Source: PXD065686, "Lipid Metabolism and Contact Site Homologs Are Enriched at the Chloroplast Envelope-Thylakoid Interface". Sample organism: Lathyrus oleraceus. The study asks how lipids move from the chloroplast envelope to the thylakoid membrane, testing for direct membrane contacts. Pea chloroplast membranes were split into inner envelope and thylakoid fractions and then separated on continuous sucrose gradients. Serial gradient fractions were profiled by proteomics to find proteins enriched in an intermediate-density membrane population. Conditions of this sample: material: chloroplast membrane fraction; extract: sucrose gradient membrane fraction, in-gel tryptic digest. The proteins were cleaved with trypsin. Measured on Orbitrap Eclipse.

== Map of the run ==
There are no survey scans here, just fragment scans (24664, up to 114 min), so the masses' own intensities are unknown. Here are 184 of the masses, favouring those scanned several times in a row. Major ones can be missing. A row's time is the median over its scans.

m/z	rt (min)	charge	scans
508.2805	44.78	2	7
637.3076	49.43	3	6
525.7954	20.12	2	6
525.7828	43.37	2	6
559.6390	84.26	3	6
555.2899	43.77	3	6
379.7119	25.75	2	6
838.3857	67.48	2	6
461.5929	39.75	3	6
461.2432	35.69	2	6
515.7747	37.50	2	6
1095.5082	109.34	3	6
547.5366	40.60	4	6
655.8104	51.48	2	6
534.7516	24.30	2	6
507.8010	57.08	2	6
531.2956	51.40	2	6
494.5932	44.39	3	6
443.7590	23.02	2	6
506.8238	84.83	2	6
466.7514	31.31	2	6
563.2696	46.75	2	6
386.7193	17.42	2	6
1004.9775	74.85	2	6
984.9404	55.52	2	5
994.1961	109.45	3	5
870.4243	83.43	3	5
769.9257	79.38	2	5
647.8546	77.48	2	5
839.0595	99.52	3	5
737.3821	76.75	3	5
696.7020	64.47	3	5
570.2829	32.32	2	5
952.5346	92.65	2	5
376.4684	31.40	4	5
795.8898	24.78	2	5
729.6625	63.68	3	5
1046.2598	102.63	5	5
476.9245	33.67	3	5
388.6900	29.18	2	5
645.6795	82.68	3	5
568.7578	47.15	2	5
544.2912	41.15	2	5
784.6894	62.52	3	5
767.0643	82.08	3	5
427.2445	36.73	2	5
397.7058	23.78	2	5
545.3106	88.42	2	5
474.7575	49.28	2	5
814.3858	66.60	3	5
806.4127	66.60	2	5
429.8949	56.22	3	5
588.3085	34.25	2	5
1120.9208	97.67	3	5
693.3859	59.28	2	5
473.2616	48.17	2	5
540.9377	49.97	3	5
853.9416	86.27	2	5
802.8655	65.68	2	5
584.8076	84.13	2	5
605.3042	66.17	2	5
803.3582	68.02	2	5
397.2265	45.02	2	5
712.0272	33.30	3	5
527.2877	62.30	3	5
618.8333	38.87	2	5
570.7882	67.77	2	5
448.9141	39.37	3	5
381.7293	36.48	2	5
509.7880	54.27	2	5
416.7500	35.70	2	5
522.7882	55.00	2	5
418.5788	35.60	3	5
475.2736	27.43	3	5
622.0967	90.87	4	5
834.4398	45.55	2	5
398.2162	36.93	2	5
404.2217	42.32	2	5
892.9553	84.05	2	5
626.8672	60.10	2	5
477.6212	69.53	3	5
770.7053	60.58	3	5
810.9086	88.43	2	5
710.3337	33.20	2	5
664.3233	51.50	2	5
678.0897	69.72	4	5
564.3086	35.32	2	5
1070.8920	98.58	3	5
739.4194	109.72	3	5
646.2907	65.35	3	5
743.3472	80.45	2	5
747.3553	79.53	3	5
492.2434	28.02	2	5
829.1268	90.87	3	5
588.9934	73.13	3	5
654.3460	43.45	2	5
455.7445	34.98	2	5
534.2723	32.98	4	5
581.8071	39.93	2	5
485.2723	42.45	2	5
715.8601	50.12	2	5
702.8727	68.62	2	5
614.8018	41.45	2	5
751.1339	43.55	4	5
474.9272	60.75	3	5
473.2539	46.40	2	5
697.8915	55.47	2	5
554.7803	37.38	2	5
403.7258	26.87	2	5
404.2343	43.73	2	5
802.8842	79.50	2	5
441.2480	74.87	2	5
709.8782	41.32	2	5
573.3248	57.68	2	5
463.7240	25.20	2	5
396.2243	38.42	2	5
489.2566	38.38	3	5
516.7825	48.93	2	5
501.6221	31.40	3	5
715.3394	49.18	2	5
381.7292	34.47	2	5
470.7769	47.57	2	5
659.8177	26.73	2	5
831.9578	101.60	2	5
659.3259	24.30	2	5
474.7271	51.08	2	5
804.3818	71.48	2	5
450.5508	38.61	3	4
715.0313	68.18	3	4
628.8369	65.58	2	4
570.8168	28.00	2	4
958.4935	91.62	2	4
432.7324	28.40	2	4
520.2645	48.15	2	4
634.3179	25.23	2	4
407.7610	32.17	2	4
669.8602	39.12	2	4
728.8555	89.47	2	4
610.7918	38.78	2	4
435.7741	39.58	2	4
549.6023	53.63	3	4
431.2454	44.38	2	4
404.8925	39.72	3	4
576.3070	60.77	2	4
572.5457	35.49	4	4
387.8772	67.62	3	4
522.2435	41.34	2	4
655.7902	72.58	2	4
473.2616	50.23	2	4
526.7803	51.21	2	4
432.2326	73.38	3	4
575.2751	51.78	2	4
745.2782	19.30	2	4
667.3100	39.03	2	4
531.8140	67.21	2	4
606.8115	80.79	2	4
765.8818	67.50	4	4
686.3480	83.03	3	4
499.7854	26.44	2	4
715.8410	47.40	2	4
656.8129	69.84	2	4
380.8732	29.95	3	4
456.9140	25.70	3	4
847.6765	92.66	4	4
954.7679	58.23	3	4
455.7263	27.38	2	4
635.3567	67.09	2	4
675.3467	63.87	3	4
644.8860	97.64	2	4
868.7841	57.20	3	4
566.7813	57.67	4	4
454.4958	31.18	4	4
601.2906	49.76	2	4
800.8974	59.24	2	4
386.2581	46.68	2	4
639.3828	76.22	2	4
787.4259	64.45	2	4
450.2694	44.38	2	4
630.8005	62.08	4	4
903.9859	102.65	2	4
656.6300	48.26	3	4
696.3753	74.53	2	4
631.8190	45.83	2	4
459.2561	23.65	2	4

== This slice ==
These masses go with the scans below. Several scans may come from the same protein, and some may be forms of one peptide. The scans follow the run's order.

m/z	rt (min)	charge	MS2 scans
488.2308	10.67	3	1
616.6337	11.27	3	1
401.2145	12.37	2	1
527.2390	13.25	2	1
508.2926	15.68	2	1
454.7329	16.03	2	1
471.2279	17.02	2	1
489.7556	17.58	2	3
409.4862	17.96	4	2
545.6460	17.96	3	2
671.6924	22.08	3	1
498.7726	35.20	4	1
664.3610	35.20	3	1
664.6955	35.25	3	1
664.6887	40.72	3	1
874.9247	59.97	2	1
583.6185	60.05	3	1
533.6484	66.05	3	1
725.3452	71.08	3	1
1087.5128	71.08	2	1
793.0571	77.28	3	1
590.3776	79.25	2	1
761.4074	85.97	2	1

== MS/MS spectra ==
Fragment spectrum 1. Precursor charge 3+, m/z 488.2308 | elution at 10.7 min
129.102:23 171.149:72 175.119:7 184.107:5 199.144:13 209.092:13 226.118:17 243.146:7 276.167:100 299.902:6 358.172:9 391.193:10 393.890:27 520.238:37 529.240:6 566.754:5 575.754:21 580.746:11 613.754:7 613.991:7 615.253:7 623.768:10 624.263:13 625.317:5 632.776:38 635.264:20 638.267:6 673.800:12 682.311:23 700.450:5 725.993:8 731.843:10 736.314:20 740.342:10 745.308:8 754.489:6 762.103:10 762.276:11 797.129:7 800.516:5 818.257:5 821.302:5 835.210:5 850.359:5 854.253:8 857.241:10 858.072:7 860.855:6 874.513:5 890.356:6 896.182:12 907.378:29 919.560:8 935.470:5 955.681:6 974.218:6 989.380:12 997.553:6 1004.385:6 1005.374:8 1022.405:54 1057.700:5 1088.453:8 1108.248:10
Explained peaks:
  175.119 y_1
  276.167 y_2
  391.193 y_3
  520.238 y_4
  635.264 y_5
  736.314 y_6
  850.359 y_7
  907.378 y_8
  1022.405 y_9
  575.754 y_10²⁺
  632.776 y_11²⁺
  682.311 y_12²⁺
  199.144 b_2
  890.356 y_8-NH3
  1005.374 y_9-NH3
  566.754 y_10-H2O²⁺
  623.768 y_11-H2O²⁺
  624.263 y_11-NH3²⁺
  673.800 y_12-NH3²⁺
  171.149 a_2
  731.843 precursor²⁺
  243.146 int NK
  358.172 int NKD
Possible identities: {"VVNKDGNTDEDTR": 0.99}

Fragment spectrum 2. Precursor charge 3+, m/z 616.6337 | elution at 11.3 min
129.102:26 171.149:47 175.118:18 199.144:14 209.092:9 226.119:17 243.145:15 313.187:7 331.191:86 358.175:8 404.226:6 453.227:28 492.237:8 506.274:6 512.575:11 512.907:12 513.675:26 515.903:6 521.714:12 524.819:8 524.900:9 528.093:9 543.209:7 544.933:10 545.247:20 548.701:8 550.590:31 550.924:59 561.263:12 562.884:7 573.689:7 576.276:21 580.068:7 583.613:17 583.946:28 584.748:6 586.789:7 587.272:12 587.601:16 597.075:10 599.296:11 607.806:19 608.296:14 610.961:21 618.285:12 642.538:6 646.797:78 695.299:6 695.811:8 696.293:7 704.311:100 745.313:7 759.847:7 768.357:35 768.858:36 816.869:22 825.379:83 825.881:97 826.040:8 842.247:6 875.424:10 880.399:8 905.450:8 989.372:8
Against scan 1, this peptide measures about 385.21 Da heavier. Shared peaks include scan 1's b_2 and y_1. Shifted by that mass, divided by the ion's charge: that scan's y_4 to 905.450 (y_8 here), y_10²⁺ to 768.357 (y_14²⁺ here), y_11²⁺ to 825.379 (y_15²⁺ here).
Explained peaks:
  175.118 y_1
  404.226 y_4
  331.191 y_6²⁺
  905.450 y_8
  453.227 y_8²⁺
  561.263 y_10²⁺
  618.285 y_11²⁺
  646.797 y_12²⁺
  704.311 y_13²⁺
  768.357 y_14²⁺
  512.575 y_14³⁺
  825.379 y_15²⁺
  550.590 y_15³⁺
  583.613 y_16³⁺
  199.144 b_2
  313.187 b_3
  695.299 y_13-H2O²⁺
  759.847 y_14-NH3²⁺
  816.869 y_15-NH3²⁺
  171.149 a_2
  610.961 precursor-NH3³⁺
  243.145 int NK
  358.175 int NKD
  512.907 y_14³⁺ M+1
  550.924 y_15³⁺ M+1
  583.946 y_16³⁺ M+1
  768.858 y_14²⁺ M+1
  825.881 y_15²⁺ M+1
Possible identities: {"VVNKDGNTDEDTRGTAR": 0.99}

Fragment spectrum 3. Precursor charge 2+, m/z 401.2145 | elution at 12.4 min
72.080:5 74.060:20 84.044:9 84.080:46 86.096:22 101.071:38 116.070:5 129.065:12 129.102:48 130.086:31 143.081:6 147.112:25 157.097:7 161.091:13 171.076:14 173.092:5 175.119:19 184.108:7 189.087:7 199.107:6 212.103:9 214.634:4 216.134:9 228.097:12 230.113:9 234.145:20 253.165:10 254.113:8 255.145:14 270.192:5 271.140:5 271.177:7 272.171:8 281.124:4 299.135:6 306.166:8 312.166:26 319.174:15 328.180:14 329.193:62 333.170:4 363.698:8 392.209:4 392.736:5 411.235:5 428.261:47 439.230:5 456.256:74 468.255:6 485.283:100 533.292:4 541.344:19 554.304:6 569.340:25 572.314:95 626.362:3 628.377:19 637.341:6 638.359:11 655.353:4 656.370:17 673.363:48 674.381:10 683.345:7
Explained peaks:
  175.119 y_1
  272.171 y_2
  329.193 y_3
  428.261 y_4
  214.634 y_4²⁺
  485.283 y_5
  572.314 y_6
  673.363 y_7
  129.065 b_2
  230.113 b_3
  255.145 y_2-NH3
  312.166 y_3-NH3
  411.235 y_4-NH3
  468.255 y_5-NH3
  554.304 y_6-H2O
  655.353 y_7-H2O
  328.180 y_7-H2O²⁺
  363.698 y_8-H2O²⁺
  212.103 b_3-H2O
  299.135 b_4-H2O
  101.071 a_2
  392.209 precursor-H2O²⁺
  129.102 int GV-CO
  157.097 int GV
  161.091 int TS-CO
  171.076 int TS-H2O
  173.092 int AT
  189.087 int TS
  72.080 V immonium
  74.060 T immonium
Possible identities: {"GATSGVGPR": 0.99}
Likely interfering peptide: LRGEISK (2+), giving y_1 147.112, y_2 234.145, b_2 270.192, b_4 456.256, y_5 533.292, b_5 569.340, b_6 656.370

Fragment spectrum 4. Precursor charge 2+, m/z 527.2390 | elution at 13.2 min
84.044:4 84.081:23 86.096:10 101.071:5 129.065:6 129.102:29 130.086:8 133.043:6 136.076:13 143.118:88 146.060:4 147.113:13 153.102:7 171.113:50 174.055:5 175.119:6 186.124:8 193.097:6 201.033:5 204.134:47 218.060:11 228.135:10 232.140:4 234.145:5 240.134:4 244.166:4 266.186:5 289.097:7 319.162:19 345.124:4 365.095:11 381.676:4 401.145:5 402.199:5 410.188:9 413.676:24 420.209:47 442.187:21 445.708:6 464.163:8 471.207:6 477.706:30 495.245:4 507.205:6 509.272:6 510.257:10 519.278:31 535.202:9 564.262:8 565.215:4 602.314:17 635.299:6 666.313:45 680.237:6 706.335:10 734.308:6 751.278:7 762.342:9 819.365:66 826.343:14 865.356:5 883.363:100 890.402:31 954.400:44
Explained peaks:
  147.113 y_1
  204.134 y_2
  319.162 y_3
  420.209 y_4
  519.278 y_5
  666.313 y_6
  826.343 y_7
  413.676 y_7²⁺
  883.363 y_8
  442.187 y_8²⁺
  954.400 y_9
  477.706 y_9²⁺
  171.113 b_2
  228.135 b_3
  535.202 b_5
  129.102 y_1-H2O
  130.086 y_1-NH3
  186.124 y_2-H2O
  402.199 y_4-H2O
  602.314 y_6-CH4SO
  762.342 y_7-CH4SO
  381.676 y_7-CH4SO²⁺
  819.365 y_8-CH4SO
  865.356 y_8-H2O
  410.188 y_8-CH4SO²⁺
  890.402 y_9-CH4SO
  445.708 y_9-CH4SO²⁺
  153.102 b_2-H2O
  143.118 a_2
  507.205 a_5
  101.071 int AG-CO
  129.065 int AG
  218.060 int GC(+57.02)
  289.097 int AGC(+57.02)
  365.095 int GC(+57.02)M(+15.99)
  464.163 int GC(+57.02)M(+15.99)V
  84.081 K-NH3 immonium
  133.043 C(cam) immonium
Possible identities: {"VAGC(+57.02)M(+15.99)VTDGK": 0.99}

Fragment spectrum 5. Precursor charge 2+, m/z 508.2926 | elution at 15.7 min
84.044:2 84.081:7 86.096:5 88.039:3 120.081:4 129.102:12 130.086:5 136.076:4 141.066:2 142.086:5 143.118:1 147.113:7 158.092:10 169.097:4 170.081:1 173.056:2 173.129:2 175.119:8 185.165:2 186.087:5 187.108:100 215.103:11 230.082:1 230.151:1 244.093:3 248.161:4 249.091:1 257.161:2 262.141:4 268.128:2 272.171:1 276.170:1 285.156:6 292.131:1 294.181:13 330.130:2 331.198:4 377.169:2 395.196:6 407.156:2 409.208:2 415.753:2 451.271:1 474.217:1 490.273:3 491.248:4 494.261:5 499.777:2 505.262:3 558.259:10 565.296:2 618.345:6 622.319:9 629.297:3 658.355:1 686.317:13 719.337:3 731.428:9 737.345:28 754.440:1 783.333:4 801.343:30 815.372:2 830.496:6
Explained peaks:
  147.113 y_1
  262.141 y_2
  377.169 y_3
  505.262 y_4
  618.345 y_5
  731.428 y_6
  830.496 y_7
  415.753 y_7²⁺
  451.271 y_8²⁺
  186.087 b_2
  285.156 b_3
  754.440 b_7
  129.102 y_1-H2O
  130.086 y_1-NH3
  268.128 b_3-NH3
  158.092 a_2
  257.161 a_3
  499.777 precursor-NH3²⁺
  84.081 K-NH3 immonium
  86.096 L/I immonium
  88.039 D immonium
Possible identities: {"NAVILKDDK": 0.99}
Likely interfering peptide: DVDGAYM(+15.99)TK (2+), giving b_2 215.103, y_2 248.161, b_3 330.130, y_3 395.196, y_4 558.259, y_5 629.297, y_6 686.317, y_7 801.343

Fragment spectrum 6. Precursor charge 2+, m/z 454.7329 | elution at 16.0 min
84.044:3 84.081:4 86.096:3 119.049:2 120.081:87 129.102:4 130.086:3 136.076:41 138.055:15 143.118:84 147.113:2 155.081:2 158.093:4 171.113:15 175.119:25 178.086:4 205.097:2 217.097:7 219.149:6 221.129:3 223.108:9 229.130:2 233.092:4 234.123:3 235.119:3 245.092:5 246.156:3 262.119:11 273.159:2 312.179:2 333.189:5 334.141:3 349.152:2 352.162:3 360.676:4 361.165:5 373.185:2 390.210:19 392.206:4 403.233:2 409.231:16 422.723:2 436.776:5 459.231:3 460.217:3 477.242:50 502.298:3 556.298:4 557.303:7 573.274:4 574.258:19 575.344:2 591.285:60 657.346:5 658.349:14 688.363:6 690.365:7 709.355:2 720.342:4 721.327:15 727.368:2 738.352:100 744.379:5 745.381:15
Explained peaks:
  175.119 y_1
  246.156 y_2
  333.189 y_3
  390.210 y_4
  477.242 y_5
  591.285 y_6
  738.352 y_7
  171.113 b_2
  158.093 y_1-NH3
  229.130 y_2-NH3
  373.185 y_4-NH3
  459.231 y_5-H2O
  460.217 y_5-NH3
  573.274 y_6-H2O
  574.258 y_6-NH3
  720.342 y_7-H2O
  721.327 y_7-NH3
  360.676 y_7-H2O²⁺
  361.165 y_7-NH3²⁺
  143.118 a_2
  234.123 int FN-CO
  262.119 int FN
  349.152 int FNS
  120.081 F immonium
Possible identities: {"AVFNSGSAR": 0.99}
Likely interfering peptide: YSTFPHR (2+), giving y_2 312.179, y_3 409.231, y_4 556.298, y_5 657.346, y_6 744.379

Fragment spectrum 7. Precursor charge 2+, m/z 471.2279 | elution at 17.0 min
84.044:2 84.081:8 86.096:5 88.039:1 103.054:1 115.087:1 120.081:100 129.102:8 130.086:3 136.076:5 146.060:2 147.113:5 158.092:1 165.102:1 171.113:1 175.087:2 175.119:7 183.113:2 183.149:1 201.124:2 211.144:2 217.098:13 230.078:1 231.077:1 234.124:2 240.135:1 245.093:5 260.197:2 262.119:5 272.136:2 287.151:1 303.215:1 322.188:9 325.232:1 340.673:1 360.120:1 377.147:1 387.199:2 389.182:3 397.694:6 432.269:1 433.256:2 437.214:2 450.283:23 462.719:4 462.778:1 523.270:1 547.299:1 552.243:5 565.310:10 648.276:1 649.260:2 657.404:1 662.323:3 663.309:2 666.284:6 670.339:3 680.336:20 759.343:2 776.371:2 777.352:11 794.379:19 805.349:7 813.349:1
Explained peaks:
  147.113 y_1
  303.215 y_2
  450.283 y_3
  565.310 y_4
  680.336 y_5
  340.673 y_5²⁺
  794.379 y_6
  397.694 y_6²⁺
  262.119 b_2
  377.147 b_3
  129.102 y_1-H2O
  130.086 y_1-NH3
  433.256 y_3-NH3
  547.299 y_4-H2O
  662.323 y_5-H2O
  663.309 y_5-NH3
  776.371 y_6-H2O
  777.352 y_6-NH3
  389.182 y_6-NH3²⁺
  245.093 b_2-NH3
  360.120 b_3-NH3
  234.124 a_2
  462.719 precursor-NH3²⁺
  230.078 int ND
  84.081 K-NH3 immonium
  88.039 D immonium
  120.081 F immonium
Possible identities: {"FNDDFRK": 0.99}

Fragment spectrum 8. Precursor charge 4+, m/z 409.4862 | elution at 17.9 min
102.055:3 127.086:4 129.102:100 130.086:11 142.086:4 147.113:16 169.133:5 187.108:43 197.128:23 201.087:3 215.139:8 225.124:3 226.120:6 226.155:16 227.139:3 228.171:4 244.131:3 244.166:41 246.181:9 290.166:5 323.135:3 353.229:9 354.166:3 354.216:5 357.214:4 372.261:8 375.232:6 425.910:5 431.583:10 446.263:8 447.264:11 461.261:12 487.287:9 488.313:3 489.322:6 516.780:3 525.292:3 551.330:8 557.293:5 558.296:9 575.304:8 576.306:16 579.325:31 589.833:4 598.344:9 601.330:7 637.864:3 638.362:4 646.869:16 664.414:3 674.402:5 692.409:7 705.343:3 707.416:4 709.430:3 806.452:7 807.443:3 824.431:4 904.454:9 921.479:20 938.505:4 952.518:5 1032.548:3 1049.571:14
Explained peaks:
  147.113 y_1
  246.181 y_2
  197.128 b_2
  353.229 b_3
  579.325 b_5
  290.166 b_5²⁺
  692.409 b_6
  806.452 b_7
  921.479 b_8
  1049.571 b_9
  525.292 b_9²⁺
  637.864 b_11²⁺
  129.102 y_1-H2O
  130.086 y_1-NH3
  228.171 y_2-H2O
  674.402 b_6-H2O
  904.454 b_8-NH3
  1032.548 b_9-NH3
  516.780 b_9-NH3²⁺
  169.133 a_2
  551.330 a_5
  664.414 a_6
  102.055 E immonium
  638.362 b_11²⁺ M+1
Possible identities: {"PVRPEINDKPKDVK": 0.90}

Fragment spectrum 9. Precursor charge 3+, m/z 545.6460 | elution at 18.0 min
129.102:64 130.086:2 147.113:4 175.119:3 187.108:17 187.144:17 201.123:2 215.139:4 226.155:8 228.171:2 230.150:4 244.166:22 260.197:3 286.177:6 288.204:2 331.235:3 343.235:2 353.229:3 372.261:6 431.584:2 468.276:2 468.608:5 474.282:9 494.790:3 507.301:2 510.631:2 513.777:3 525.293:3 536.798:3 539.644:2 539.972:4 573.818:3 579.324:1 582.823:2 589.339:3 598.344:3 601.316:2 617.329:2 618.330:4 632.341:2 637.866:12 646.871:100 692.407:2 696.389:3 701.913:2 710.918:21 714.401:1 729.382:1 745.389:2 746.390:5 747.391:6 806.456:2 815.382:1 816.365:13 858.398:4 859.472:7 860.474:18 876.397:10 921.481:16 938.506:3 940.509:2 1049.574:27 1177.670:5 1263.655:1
Explained peaks:
  147.113 y_1
  244.166 y_2
  372.261 y_3
  940.509 y_8
  598.344 y_10²⁺
  646.871 y_11²⁺
  431.584 y_11³⁺
  710.918 y_12²⁺
  474.282 y_12³⁺
  507.301 y_13³⁺
  632.341 b_11²⁺
  696.389 b_12²⁺
  129.102 y_1-H2O
  130.086 y_1-NH3
  226.155 y_2-H2O
  1177.670 y_10-H2O
  589.339 y_10-H2O²⁺
  637.866 y_11-H2O²⁺
  701.913 y_12-H2O²⁺
  187.108 a_2
  539.644 precursor-H2O³⁺
  539.972 precursor-NH3³⁺
  228.171 int VK
  353.229 int PVR
  579.324 int PVRPE
  692.407 int PVRPEI
Possible identities: {"DVKPVRPEINDKPK": 0.99}

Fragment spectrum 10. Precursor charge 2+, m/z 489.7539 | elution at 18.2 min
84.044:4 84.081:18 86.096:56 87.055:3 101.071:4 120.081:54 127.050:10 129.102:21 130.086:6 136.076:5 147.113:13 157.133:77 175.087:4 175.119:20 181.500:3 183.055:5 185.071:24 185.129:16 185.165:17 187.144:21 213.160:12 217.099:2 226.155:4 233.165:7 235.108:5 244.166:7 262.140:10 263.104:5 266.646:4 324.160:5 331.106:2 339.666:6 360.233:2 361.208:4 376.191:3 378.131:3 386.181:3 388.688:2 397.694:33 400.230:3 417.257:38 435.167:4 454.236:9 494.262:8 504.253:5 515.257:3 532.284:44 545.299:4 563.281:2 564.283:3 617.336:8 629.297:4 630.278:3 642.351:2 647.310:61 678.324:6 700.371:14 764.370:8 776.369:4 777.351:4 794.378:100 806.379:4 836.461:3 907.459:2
Explained peaks:
  175.119 y_1
  360.233 y_3
  417.257 y_4
  532.284 y_5
  266.646 y_5²⁺
  647.310 y_6
  324.160 y_6²⁺
  794.378 y_7
  397.694 y_7²⁺
  907.459 y_8
  454.236 y_8²⁺
  185.129 b_2
  400.230 y_4-NH3
  515.257 y_5-NH3
  629.297 y_6-H2O
  776.369 y_7-H2O
  777.351 y_7-NH3
  388.688 y_7-H2O²⁺
  157.133 a_2
  235.108 int FD-CO
  263.104 int FD
  378.131 int FDD
  84.081 K-NH3 immonium
  86.096 L/I immonium
  120.081 F immonium
Possible identities: {"ALFDDGGKR": 0.99}
Likely interfering peptide: TIM(+15.99)IQNSR (2+), giving y_3 376.191, y_4 504.253, y_5 617.336, y_6 764.370

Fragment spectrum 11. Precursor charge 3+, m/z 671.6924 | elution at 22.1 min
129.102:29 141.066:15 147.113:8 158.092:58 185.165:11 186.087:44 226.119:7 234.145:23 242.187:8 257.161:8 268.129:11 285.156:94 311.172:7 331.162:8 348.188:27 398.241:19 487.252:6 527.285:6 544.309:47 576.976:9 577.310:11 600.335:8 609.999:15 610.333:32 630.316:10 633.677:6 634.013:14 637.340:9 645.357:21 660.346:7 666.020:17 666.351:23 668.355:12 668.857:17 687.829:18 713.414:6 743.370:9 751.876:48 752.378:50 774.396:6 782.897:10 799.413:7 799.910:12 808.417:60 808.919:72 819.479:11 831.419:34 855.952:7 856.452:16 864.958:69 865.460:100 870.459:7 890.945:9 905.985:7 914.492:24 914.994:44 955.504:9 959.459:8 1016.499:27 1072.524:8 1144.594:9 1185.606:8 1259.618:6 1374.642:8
Relative to scan 5, the neutral mass is about 997.48 Da heavier. Recurring here: scan 5's b_2, b_3 and y_1. Shifted by that mass, divided by the ion's charge: that scan's y_2 to 1259.618 (y_12 here), y_3 to 1374.642 (y_13 here), y_7²⁺ to 914.492 (y_17²⁺ here).
Explained peaks:
  147.113 y_1
  234.145 y_2
  348.188 y_3
  544.309 y_5
  645.357 y_6
  774.396 y_7
  831.419 y_8
  1016.499 y_10
  1144.594 y_11
  1259.618 y_12
  630.316 y_12²⁺
  1374.642 y_13
  687.829 y_13²⁺
  751.876 y_14²⁺
  808.417 y_15²⁺
  864.958 y_16²⁺
  576.976 y_16³⁺
  914.492 y_17²⁺
  609.999 y_17³⁺
  633.677 y_18³⁺
  186.087 b_2
  285.156 b_3
  398.241 b_4
  129.102 y_1-H2O
  331.162 y_3-NH3
  527.285 y_5-NH3
  743.370 y_14-NH3²⁺
  799.413 y_15-H2O²⁺
  799.910 y_15-NH3²⁺
  855.952 y_16-H2O²⁺
  856.452 y_16-NH3²⁺
  905.985 y_17-NH3²⁺
  268.129 b_3-NH3
  158.092 a_2
  257.161 a_3
  666.020 precursor-NH3³⁺
  242.187 int LK
  311.172 int PVN
  487.252 int KDDK
  577.310 y_16³⁺ M+1
  610.333 y_17³⁺ M+1
  666.351 precursor-NH3³⁺ M+1
  752.378 y_14²⁺ M+1
  808.919 y_15²⁺ M+1
  865.460 y_16²⁺ M+1
  914.994 y_17²⁺ M+1
Possible identities: {"NAVILKDDKGQGETPVNSK": 0.99}

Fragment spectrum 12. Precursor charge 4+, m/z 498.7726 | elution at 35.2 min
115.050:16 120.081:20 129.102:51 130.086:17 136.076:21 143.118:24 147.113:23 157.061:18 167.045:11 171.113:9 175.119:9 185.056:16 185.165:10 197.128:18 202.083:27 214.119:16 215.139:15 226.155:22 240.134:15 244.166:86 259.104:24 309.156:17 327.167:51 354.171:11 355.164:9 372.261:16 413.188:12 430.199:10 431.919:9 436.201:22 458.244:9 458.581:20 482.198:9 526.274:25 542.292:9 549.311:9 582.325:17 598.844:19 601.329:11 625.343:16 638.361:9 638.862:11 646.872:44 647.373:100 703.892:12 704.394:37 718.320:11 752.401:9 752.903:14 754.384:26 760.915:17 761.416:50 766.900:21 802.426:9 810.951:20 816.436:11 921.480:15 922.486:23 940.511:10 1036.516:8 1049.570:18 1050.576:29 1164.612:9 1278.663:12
Explained peaks:
  147.113 y_1
  244.166 y_2
  372.261 y_3
  601.329 y_5
  940.511 y_8
  646.872 y_11²⁺
  703.892 y_12²⁺
  760.915 y_13²⁺
  202.083 b_2
  259.104 b_3
  752.903 b_14²⁺
  129.102 y_1-H2O
  130.086 y_1-NH3
  226.155 y_2-H2O
  638.361 y_11-NH3²⁺
  752.401 y_13-NH3²⁺
  185.056 b_2-NH3
  355.164 b_4-NH3
  638.862 y_11-NH3²⁺ M+1
  647.373 y_11²⁺ M+1
  704.394 y_12²⁺ M+1
  761.416 y_13²⁺ M+1
Possible identities: {"SNGLVNNPVRPEINDKPK via the M+1 peak": 0.99}

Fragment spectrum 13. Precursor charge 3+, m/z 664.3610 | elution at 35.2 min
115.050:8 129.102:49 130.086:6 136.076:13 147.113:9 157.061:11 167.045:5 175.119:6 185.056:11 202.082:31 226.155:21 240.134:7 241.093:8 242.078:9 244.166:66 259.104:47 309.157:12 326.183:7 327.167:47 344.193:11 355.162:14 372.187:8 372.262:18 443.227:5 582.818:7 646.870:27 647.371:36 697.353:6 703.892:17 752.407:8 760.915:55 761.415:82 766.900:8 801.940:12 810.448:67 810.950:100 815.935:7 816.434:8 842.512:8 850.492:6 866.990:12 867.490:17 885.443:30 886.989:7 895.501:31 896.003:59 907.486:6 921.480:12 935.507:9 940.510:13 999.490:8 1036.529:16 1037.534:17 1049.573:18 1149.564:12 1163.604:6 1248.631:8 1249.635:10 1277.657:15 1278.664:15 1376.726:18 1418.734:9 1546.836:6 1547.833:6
Explained peaks:
  147.113 y_1
  244.166 y_2
  372.262 y_3
  940.510 y_8
  646.870 y_11²⁺
  703.892 y_12²⁺
  760.915 y_13²⁺
  810.448 y_14²⁺
  866.990 y_15²⁺
  895.501 y_16²⁺
  202.082 b_2
  259.104 b_3
  372.187 b_4
  1277.657 b_12
  129.102 y_1-H2O
  130.086 y_1-NH3
  226.155 y_2-H2O
  752.407 y_13-NH3²⁺
  801.940 y_14-NH3²⁺
  886.989 y_16-NH3²⁺
  185.056 b_2-NH3
  241.093 b_3-H2O
  242.078 b_3-NH3
  355.162 b_4-NH3
  344.193 a_4
  697.353 int PEINDK
  647.371 y_11²⁺ M+1
  761.415 y_13²⁺ M+1
  810.950 y_14²⁺ M+1
  867.490 y_15²⁺ M+1
  896.003 y_16²⁺ M+1
  1278.664 b_12 M+1
Possible identities: {"SNGLVNNPVRPEINDKPK": 0.99}

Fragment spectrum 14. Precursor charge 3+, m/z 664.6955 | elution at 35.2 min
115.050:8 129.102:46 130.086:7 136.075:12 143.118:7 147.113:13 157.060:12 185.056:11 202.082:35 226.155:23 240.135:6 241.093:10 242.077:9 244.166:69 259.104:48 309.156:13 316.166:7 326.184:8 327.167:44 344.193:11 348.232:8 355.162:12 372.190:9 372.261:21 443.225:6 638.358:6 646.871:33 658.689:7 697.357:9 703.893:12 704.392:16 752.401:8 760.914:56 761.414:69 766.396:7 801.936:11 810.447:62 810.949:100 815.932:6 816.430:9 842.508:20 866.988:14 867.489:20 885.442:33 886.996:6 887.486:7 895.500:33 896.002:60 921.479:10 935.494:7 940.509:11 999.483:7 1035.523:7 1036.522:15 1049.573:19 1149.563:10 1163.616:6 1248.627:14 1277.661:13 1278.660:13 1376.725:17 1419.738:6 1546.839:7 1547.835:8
Explained peaks:
  147.113 y_1
  244.166 y_2
  372.261 y_3
  940.509 y_8
  646.871 y_11²⁺
  703.893 y_12²⁺
  760.914 y_13²⁺
  810.447 y_14²⁺
  866.988 y_15²⁺
  895.500 y_16²⁺
  202.082 b_2
  259.104 b_3
  372.190 b_4
  1277.661 b_12
  129.102 y_1-H2O
  130.086 y_1-NH3
  226.155 y_2-H2O
  638.358 y_11-NH3²⁺
  752.401 y_13-NH3²⁺
  801.936 y_14-NH3²⁺
  185.056 b_2-NH3
  241.093 b_3-H2O
  242.077 b_3-NH3
  355.162 b_4-NH3
  344.193 a_4
  658.689 precursor-NH3³⁺
  697.357 int PEINDK
  704.392 y_12²⁺ M+1
  761.414 y_13²⁺ M+1
  810.949 y_14²⁺ M+1
  867.489 y_15²⁺ M+1
  896.002 y_16²⁺ M+1
  1278.660 b_12 M+1
Possible identities: {"SNGLVNNPVRPEINDKPK via the M+1 peak": 0.99}

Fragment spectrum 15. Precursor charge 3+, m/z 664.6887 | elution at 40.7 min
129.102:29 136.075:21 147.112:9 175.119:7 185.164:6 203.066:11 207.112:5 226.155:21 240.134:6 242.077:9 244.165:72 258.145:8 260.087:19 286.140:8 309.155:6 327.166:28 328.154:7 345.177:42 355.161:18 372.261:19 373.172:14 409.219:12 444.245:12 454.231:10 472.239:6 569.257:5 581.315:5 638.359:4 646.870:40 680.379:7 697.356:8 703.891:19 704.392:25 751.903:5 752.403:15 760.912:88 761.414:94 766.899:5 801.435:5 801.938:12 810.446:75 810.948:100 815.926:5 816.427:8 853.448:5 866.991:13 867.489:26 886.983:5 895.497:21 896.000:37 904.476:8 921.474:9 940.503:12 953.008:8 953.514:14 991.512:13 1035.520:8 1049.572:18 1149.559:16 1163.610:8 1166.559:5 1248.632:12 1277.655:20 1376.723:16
Compared with scan 13, this peptide measures about 0.98 Da heavier. The peaks in common include that scan's y_3, y_8, y_11²⁺, y_12²⁺, y_13²⁺, y_14²⁺, y_15²⁺ and y_16²⁺. Moved by the same mass: scan 13's b_2 to 203.066, b_3 to 260.087, b_4 to 373.172.
Explained peaks:
  147.112 y_1
  244.165 y_2
  372.261 y_3
  940.503 y_8
  646.870 y_11²⁺
  703.891 y_12²⁺
  760.912 y_13²⁺
  810.446 y_14²⁺
  866.991 y_15²⁺
  895.497 y_16²⁺
  953.008 y_17²⁺
  203.066 b_2
  260.087 b_3
  373.172 b_4
  472.239 b_5
  129.102 y_1-H2O
  226.155 y_2-H2O
  638.359 y_11-NH3²⁺
  751.903 y_13-H2O²⁺
  752.403 y_13-NH3²⁺
  801.435 y_14-H2O²⁺
  801.938 y_14-NH3²⁺
  886.983 y_16-NH3²⁺
  242.077 b_3-H2O
  355.161 b_4-H2O
  454.231 b_5-H2O
  569.257 b_6-NH3
  1035.520 b_10-NH3
  345.177 a_4
  444.245 a_5
  286.140 int N(+0.98)GL
  704.392 y_12²⁺ M+1
  761.414 y_13²⁺ M+1
  810.948 y_14²⁺ M+1
  867.489 y_15²⁺ M+1
  896.000 y_16²⁺ M+1
  953.514 y_17²⁺ M+1
Possible identities: {"SN(+0.98)GLVNNPVRPEINDKPK": 0.99}

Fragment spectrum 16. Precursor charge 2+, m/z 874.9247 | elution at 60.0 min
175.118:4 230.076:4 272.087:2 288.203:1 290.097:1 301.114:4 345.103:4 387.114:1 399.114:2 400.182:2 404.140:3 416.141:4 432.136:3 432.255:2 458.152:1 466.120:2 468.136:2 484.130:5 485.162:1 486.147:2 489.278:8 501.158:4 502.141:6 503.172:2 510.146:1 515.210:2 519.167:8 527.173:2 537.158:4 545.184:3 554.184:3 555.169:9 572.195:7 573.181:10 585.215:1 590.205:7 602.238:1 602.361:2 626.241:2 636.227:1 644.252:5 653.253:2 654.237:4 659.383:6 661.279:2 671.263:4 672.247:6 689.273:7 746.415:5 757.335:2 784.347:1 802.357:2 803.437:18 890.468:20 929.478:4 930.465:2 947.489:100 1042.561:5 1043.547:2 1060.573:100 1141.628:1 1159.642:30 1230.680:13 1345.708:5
Explained peaks:
  175.118 y_1
  288.203 y_2
  432.255 y_4
  489.278 y_5
  602.361 y_6
  659.383 y_7
  746.415 y_8
  803.437 y_9
  890.468 y_10
  947.489 y_11
  1060.573 y_12
  1159.642 y_13
  1230.680 y_14
  1345.708 y_15
  290.097 b_3
  404.140 b_4
  519.167 b_5
  590.205 b_6
  689.273 b_7
  802.357 b_8
  929.478 y_11-H2O
  930.465 y_11-NH3
  1042.561 y_12-H2O
  1043.547 y_12-NH3
  1141.628 y_13-H2O
  272.087 b_3-H2O
  387.114 b_4-NH3
  501.158 b_5-H2O
  502.141 b_5-NH3
  572.195 b_6-H2O
  573.181 b_6-NH3
  671.263 b_7-H2O
  672.247 b_7-NH3
  784.347 b_8-H2O
  661.279 a_7
  230.076 int DN
  301.114 int NDA
  345.103 int DND
  400.182 int NDAV
  416.141 int DNDA
  432.136 int SDND
Possible identities: {"SSDNDAVLGSGSGLGGSLR": 0.99}

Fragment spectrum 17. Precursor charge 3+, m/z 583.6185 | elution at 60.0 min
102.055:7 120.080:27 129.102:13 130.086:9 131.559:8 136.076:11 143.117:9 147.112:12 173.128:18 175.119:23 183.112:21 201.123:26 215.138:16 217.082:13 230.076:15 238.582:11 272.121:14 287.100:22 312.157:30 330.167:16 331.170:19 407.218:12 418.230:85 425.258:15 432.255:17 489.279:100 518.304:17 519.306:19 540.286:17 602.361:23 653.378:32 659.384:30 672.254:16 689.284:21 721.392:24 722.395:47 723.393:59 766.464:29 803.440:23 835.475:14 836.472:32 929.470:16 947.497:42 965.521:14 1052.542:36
Same neutral mass as scan 16, at another charge and at about the same time. The peaks in common include that scan's b_7, y_1, y_4, y_5, y_6, y_7, y_9 and y_11.
Explained peaks:
  175.119 y_1
  432.255 y_4
  489.279 y_5
  602.361 y_6
  659.384 y_7
  803.440 y_9
  947.497 y_11
  689.284 b_7
  929.470 y_11-H2O
  672.254 b_7-NH3
Possible identities: {"SSDNDAVLGSGSGLGGSLR": 0.90}

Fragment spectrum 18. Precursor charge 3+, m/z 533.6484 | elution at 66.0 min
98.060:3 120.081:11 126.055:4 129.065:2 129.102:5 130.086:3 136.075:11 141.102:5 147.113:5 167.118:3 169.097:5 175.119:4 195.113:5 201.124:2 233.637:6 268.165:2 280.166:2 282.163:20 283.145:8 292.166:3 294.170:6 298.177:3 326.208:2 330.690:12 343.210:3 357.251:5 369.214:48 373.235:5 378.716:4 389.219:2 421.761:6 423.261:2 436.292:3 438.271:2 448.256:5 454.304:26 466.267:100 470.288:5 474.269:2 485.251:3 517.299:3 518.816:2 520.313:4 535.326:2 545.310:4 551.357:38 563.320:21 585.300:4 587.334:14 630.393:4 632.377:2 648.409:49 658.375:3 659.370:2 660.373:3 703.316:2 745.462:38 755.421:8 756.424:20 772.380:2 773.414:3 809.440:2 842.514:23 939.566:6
Explained peaks:
  147.113 y_1
  357.251 y_3
  454.304 y_4
  551.357 y_5
  648.409 y_6
  745.462 y_7
  373.235 y_7²⁺
  842.514 y_8
  421.761 y_8²⁺
  939.566 y_9
  470.288 y_9²⁺
  518.816 y_10²⁺
  298.177 b_3
  369.214 b_4
  466.267 b_5
  563.320 b_6
  660.373 b_7
  129.102 y_1-H2O
  130.086 y_1-NH3
  436.292 y_4-H2O
  280.166 b_3-H2O
  448.256 b_5-H2O
  545.310 b_6-H2O
  438.271 a_5
  535.326 a_6
  632.377 a_7
  141.102 int AP-CO
  167.118 int PP-CO
  169.097 int AP
  195.113 int PP
  201.124 int SI
  292.166 int PPP
  389.219 int PPPP
Possible identities: {"PSIAPPPPPPPPPPIK": 0.99}

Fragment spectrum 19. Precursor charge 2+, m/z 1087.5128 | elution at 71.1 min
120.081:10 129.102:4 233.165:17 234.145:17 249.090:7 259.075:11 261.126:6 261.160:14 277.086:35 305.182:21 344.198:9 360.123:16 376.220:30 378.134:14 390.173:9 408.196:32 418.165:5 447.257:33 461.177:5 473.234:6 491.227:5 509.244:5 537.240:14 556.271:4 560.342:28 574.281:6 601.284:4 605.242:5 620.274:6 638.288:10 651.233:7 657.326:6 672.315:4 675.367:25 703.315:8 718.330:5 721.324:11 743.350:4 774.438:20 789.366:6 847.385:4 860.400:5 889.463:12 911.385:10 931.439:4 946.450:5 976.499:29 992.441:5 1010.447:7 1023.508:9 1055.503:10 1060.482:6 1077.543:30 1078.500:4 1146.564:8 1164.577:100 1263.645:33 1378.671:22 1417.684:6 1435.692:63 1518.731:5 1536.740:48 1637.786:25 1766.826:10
Explained peaks:
  234.145 y_2
  305.182 y_3
  376.220 y_4
  447.257 y_5
  560.342 y_6
  675.367 y_7
  774.438 y_8
  889.463 y_9
  976.499 y_10
  1077.543 y_11
  1164.577 y_12
  1263.645 y_13
  1378.671 y_14
  1435.692 y_15
  1536.740 y_16
  1637.786 y_17
  1766.826 y_18
  261.160 b_2
  408.196 b_3
  537.240 b_4
  638.288 b_5
  911.385 b_8
  1010.447 b_9
  129.102 y_1-H2O
  1146.564 y_12-H2O
  574.281 y_12-NH3²⁺
  1417.684 y_15-H2O
  1518.731 y_16-H2O
  344.198 b_3-CH4SO
  620.274 b_5-H2O
  721.324 b_6-H2O
  847.385 b_8-CH4SO
  946.450 b_9-CH4SO
  992.441 b_9-H2O
  233.165 a_2
  509.244 a_4
  1078.500 precursor-H2O²⁺
  249.090 int M(+15.99)E-CO
  259.075 int M(+15.99)E-H2O
  261.126 int LM(+15.99)
  277.086 int M(+15.99)E
  360.123 int M(+15.99)ET-H2O
  378.134 int M(+15.99)ET
  390.173 int LM(+15.99)E
  120.081 F immonium
Possible identities: {"FLM(+15.99)ETTGDVSTSDVDLAAASK": 0.99}

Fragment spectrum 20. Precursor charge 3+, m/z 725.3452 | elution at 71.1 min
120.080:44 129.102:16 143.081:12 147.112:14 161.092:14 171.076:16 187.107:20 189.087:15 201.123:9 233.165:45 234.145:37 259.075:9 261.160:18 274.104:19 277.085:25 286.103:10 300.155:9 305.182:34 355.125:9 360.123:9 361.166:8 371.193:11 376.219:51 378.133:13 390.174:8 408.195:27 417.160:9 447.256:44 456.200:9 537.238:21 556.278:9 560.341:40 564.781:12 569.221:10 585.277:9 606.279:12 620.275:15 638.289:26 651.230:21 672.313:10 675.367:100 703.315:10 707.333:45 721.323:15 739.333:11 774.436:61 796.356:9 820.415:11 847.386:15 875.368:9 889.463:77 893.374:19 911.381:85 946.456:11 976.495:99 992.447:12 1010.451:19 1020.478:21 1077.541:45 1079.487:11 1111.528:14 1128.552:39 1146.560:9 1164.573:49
The same neutral mass as scan 19, at another charge and at about the same time. Shared peaks include that scan's y_5, y_6, y_7, y_8, y_9, y_10, y_11 and y_12.
Explained peaks:
  147.112 y_1
  234.145 y_2
  305.182 y_3
  376.219 y_4
  447.256 y_5
  560.341 y_6
  675.367 y_7
  774.436 y_8
  889.463 y_9
  976.495 y_10
  1077.541 y_11
  1164.573 y_12
  261.160 b_2
  408.195 b_3
  537.238 b_4
  638.289 b_5
  739.333 b_6
  796.356 b_7
  911.381 b_8
  1010.451 b_9
  129.102 y_1-H2O
  1146.560 y_12-H2O
  620.275 b_5-H2O
  721.323 b_6-H2O
  847.386 b_8-CH4SO
  893.374 b_8-H2O
  946.456 b_9-CH4SO
  992.447 b_9-H2O
  233.165 a_2
  143.081 int AA
  161.092 int ST-CO
  171.076 int ST-H2O
  187.107 int VS
  189.087 int ST
  259.075 int M(+15.99)E-H2O
  274.104 int TGD
  277.085 int M(+15.99)E
  300.155 int DLA
  360.123 int M(+15.99)ET-H2O
  371.193 int DLAA
  378.133 int M(+15.99)ET
  417.160 int SDVD
  120.080 F immonium
Possible identities: {"FLM(+15.99)ETTGDVSTSDVDLAAASK": 0.99}

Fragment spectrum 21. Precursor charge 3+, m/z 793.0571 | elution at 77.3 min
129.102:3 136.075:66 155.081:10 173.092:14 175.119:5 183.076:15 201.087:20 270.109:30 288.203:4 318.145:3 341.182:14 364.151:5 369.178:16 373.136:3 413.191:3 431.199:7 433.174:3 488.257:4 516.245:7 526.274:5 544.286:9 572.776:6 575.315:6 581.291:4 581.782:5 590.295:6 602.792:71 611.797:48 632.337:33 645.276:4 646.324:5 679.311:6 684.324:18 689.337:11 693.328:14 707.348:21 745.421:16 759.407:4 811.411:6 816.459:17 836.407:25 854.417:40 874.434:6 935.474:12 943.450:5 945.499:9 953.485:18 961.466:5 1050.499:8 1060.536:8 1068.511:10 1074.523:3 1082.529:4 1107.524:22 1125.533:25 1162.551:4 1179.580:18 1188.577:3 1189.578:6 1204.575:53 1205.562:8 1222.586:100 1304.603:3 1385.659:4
Explained peaks:
  175.119 y_1
  288.203 y_2
  575.315 y_5
  632.337 y_6
  745.421 y_7
  816.459 y_8
  945.499 y_9
  1188.577 y_11
  646.324 b_6
  759.407 b_7
  874.434 b_8
  961.466 b_9
  1060.536 b_10
  1189.578 b_11
  1304.603 b_12
  943.450 b_9-H2O
Possible identities: {"KAM(+15.99)EGLLDSVEDQEAIGSAELR": 0.90}

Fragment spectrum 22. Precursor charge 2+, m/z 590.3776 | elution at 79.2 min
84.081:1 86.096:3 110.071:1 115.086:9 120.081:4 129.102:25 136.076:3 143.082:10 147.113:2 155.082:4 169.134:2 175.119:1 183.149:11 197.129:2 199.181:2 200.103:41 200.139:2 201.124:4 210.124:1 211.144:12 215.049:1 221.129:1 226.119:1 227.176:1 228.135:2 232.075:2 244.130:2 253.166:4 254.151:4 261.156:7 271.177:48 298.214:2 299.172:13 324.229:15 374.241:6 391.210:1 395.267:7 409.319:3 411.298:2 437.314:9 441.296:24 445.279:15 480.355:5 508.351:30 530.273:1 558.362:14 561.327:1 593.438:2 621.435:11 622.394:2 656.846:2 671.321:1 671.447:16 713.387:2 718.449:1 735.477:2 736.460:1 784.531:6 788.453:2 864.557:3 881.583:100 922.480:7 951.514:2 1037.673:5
Explained peaks:
  147.113 y_1
  261.156 y_2
  374.241 y_3
  445.279 y_4
  558.362 y_5
  671.447 y_6
  784.531 y_7
  881.583 y_8
  441.296 y_8²⁺
  1037.673 y_10
  143.082 b_2
  200.103 b_3
  299.172 b_4
  622.394 b_7
  735.477 b_8
  129.102 y_1-H2O
  244.130 y_2-NH3
  864.557 y_8-NH3
  115.086 a_2
  271.177 a_4
  169.134 int VP-CO
  183.149 int PL-CO
  197.129 int VP
  199.181 int LI-CO
  200.139 int IN-CO
  211.144 int PL
  227.176 int LI
  228.135 int IN
  254.151 int GVP
  298.214 int IIA
  324.229 int PLI
  411.298 int LIIA
  437.314 int PLII
  508.351 int PLIIA
  621.435 int PLIIAI
  84.081 K-NH3 immonium
  86.096 L/I immonium
Possible identities: {"AAGVPLIIAINK": 0.99}

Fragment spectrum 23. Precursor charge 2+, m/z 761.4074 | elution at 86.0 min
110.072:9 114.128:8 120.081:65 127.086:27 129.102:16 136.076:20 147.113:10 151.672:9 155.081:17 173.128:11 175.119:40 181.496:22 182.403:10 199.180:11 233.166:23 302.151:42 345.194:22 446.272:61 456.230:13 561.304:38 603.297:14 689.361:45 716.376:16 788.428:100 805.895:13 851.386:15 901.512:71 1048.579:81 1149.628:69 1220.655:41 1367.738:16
Explained peaks:
  175.119 y_1
  446.272 y_4
  561.304 y_5
  689.361 y_6
  788.428 y_7
  901.512 y_8
  1048.579 y_9
  1149.628 y_10
  1220.655 y_11
  1367.738 y_12
  155.081 b_2
  302.151 b_3
  456.230 b_5-H2O
  603.297 b_6-H2O
  716.376 b_7-H2O
  127.086 a_2
  120.081 F immonium
Possible identities: {"GPFATFIVQN(+0.98)GTLR": 0.99}

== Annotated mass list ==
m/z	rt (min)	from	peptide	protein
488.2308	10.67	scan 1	VVNKDGNTDEDTR	Translation initiation factor IF-2, chloroplastic (A0A9D4YJ53)
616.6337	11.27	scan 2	VVNKDGNTDEDTRGTAR	Translation initiation factor IF-2, chloroplastic (A0A9D4YJ53)
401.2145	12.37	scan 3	GATSGVGPR	Translation initiation factor IF-2, chloroplastic (A0A9D4YJ53)
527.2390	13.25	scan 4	VAGC(+57.02)M(+15.99)VTDGK	Translation initiation factor IF-2, chloroplastic (A0A9D4YJ53)
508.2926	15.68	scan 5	NAVILKDDK	Translation initiation factor IF-2, chloroplastic (A0A9D4YJ53)
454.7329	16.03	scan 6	AVFNSGSAR	Translation initiation factor IF-2, chloroplastic (A0A9D4YJ53)
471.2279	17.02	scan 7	FNDDFRK	Translation initiation factor IF-2, chloroplastic (A0A9D4YJ53)
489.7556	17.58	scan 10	ALFDDGGKR	Translation initiation factor IF-2, chloroplastic (A0A9D4YJ53)
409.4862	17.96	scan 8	PVRPEINDKPKDVK	-
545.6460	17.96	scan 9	DVKPVRPEINDKPK	Translation initiation factor IF-2, chloroplastic (A0A9D4YJ53)
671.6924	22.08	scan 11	NAVILKDDKGQGETPVNSK	Translation initiation factor IF-2, chloroplastic (A0A9D4YJ53)
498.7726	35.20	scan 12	SNGLVNNPVRPEINDKPK via the M+1 peak	Translation initiation factor IF-2, chloroplastic (A0A9D4YJ53)
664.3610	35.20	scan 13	SNGLVNNPVRPEINDKPK	Translation initiation factor IF-2, chloroplastic (A0A9D4YJ53)
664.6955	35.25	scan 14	SNGLVNNPVRPEINDKPK via the M+1 peak	Translation initiation factor IF-2, chloroplastic (A0A9D4YJ53)
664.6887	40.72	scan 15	SN(+0.98)GLVNNPVRPEINDKPK	Translation initiation factor IF-2, chloroplastic (A0A9D4YJ53)
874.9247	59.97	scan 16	SSDNDAVLGSGSGLGGSLR	Translation initiation factor IF-2, chloroplastic (A0A9D4YJ53)
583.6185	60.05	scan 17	SSDNDAVLGSGSGLGGSLR	Translation initiation factor IF-2, chloroplastic (A0A9D4YJ53)
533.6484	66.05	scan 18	PSIAPPPPPPPPPPIK	Translation initiation factor IF-2, chloroplastic (A0A9D4YJ53)
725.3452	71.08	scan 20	FLM(+15.99)ETTGDVSTSDVDLAAASK	Translation initiation factor IF-2, chloroplastic (A0A9D4YJ53)
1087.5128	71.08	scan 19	FLM(+15.99)ETTGDVSTSDVDLAAASK	Translation initiation factor IF-2, chloroplastic (A0A9D4YJ53)
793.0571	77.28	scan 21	KAM(+15.99)EGLLDSVEDQEAIGSAELR	Translation initiation factor IF-2, chloroplastic (A0A9D4YJ53)
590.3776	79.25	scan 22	AAGVPLIIAINK	Translation initiation factor IF-2, chloroplastic (A0A9D4YJ53)
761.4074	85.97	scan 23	GPFATFIVQN(+0.98)GTLR	Translation initiation factor IF-2, chloroplastic (A0A9D4YJ53)

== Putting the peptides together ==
- Scans 1, 2, 3, 4, 5, 6, 7, 9, 10, 11, 12, 13, 14, 15, 16, 17, 18, 19, 20, 21, 22 and 23: 17 peptides of Translation initiation factor IF-2, chloroplastic (KIW84_010146, A0A9D4YJ53). These scans cover residues 106-124, 162-193, 271-305, 346-352, 354-362, 366-382, 598-609, 689-702, 718-726, 838-858 and 898-938 of its 1022 residues.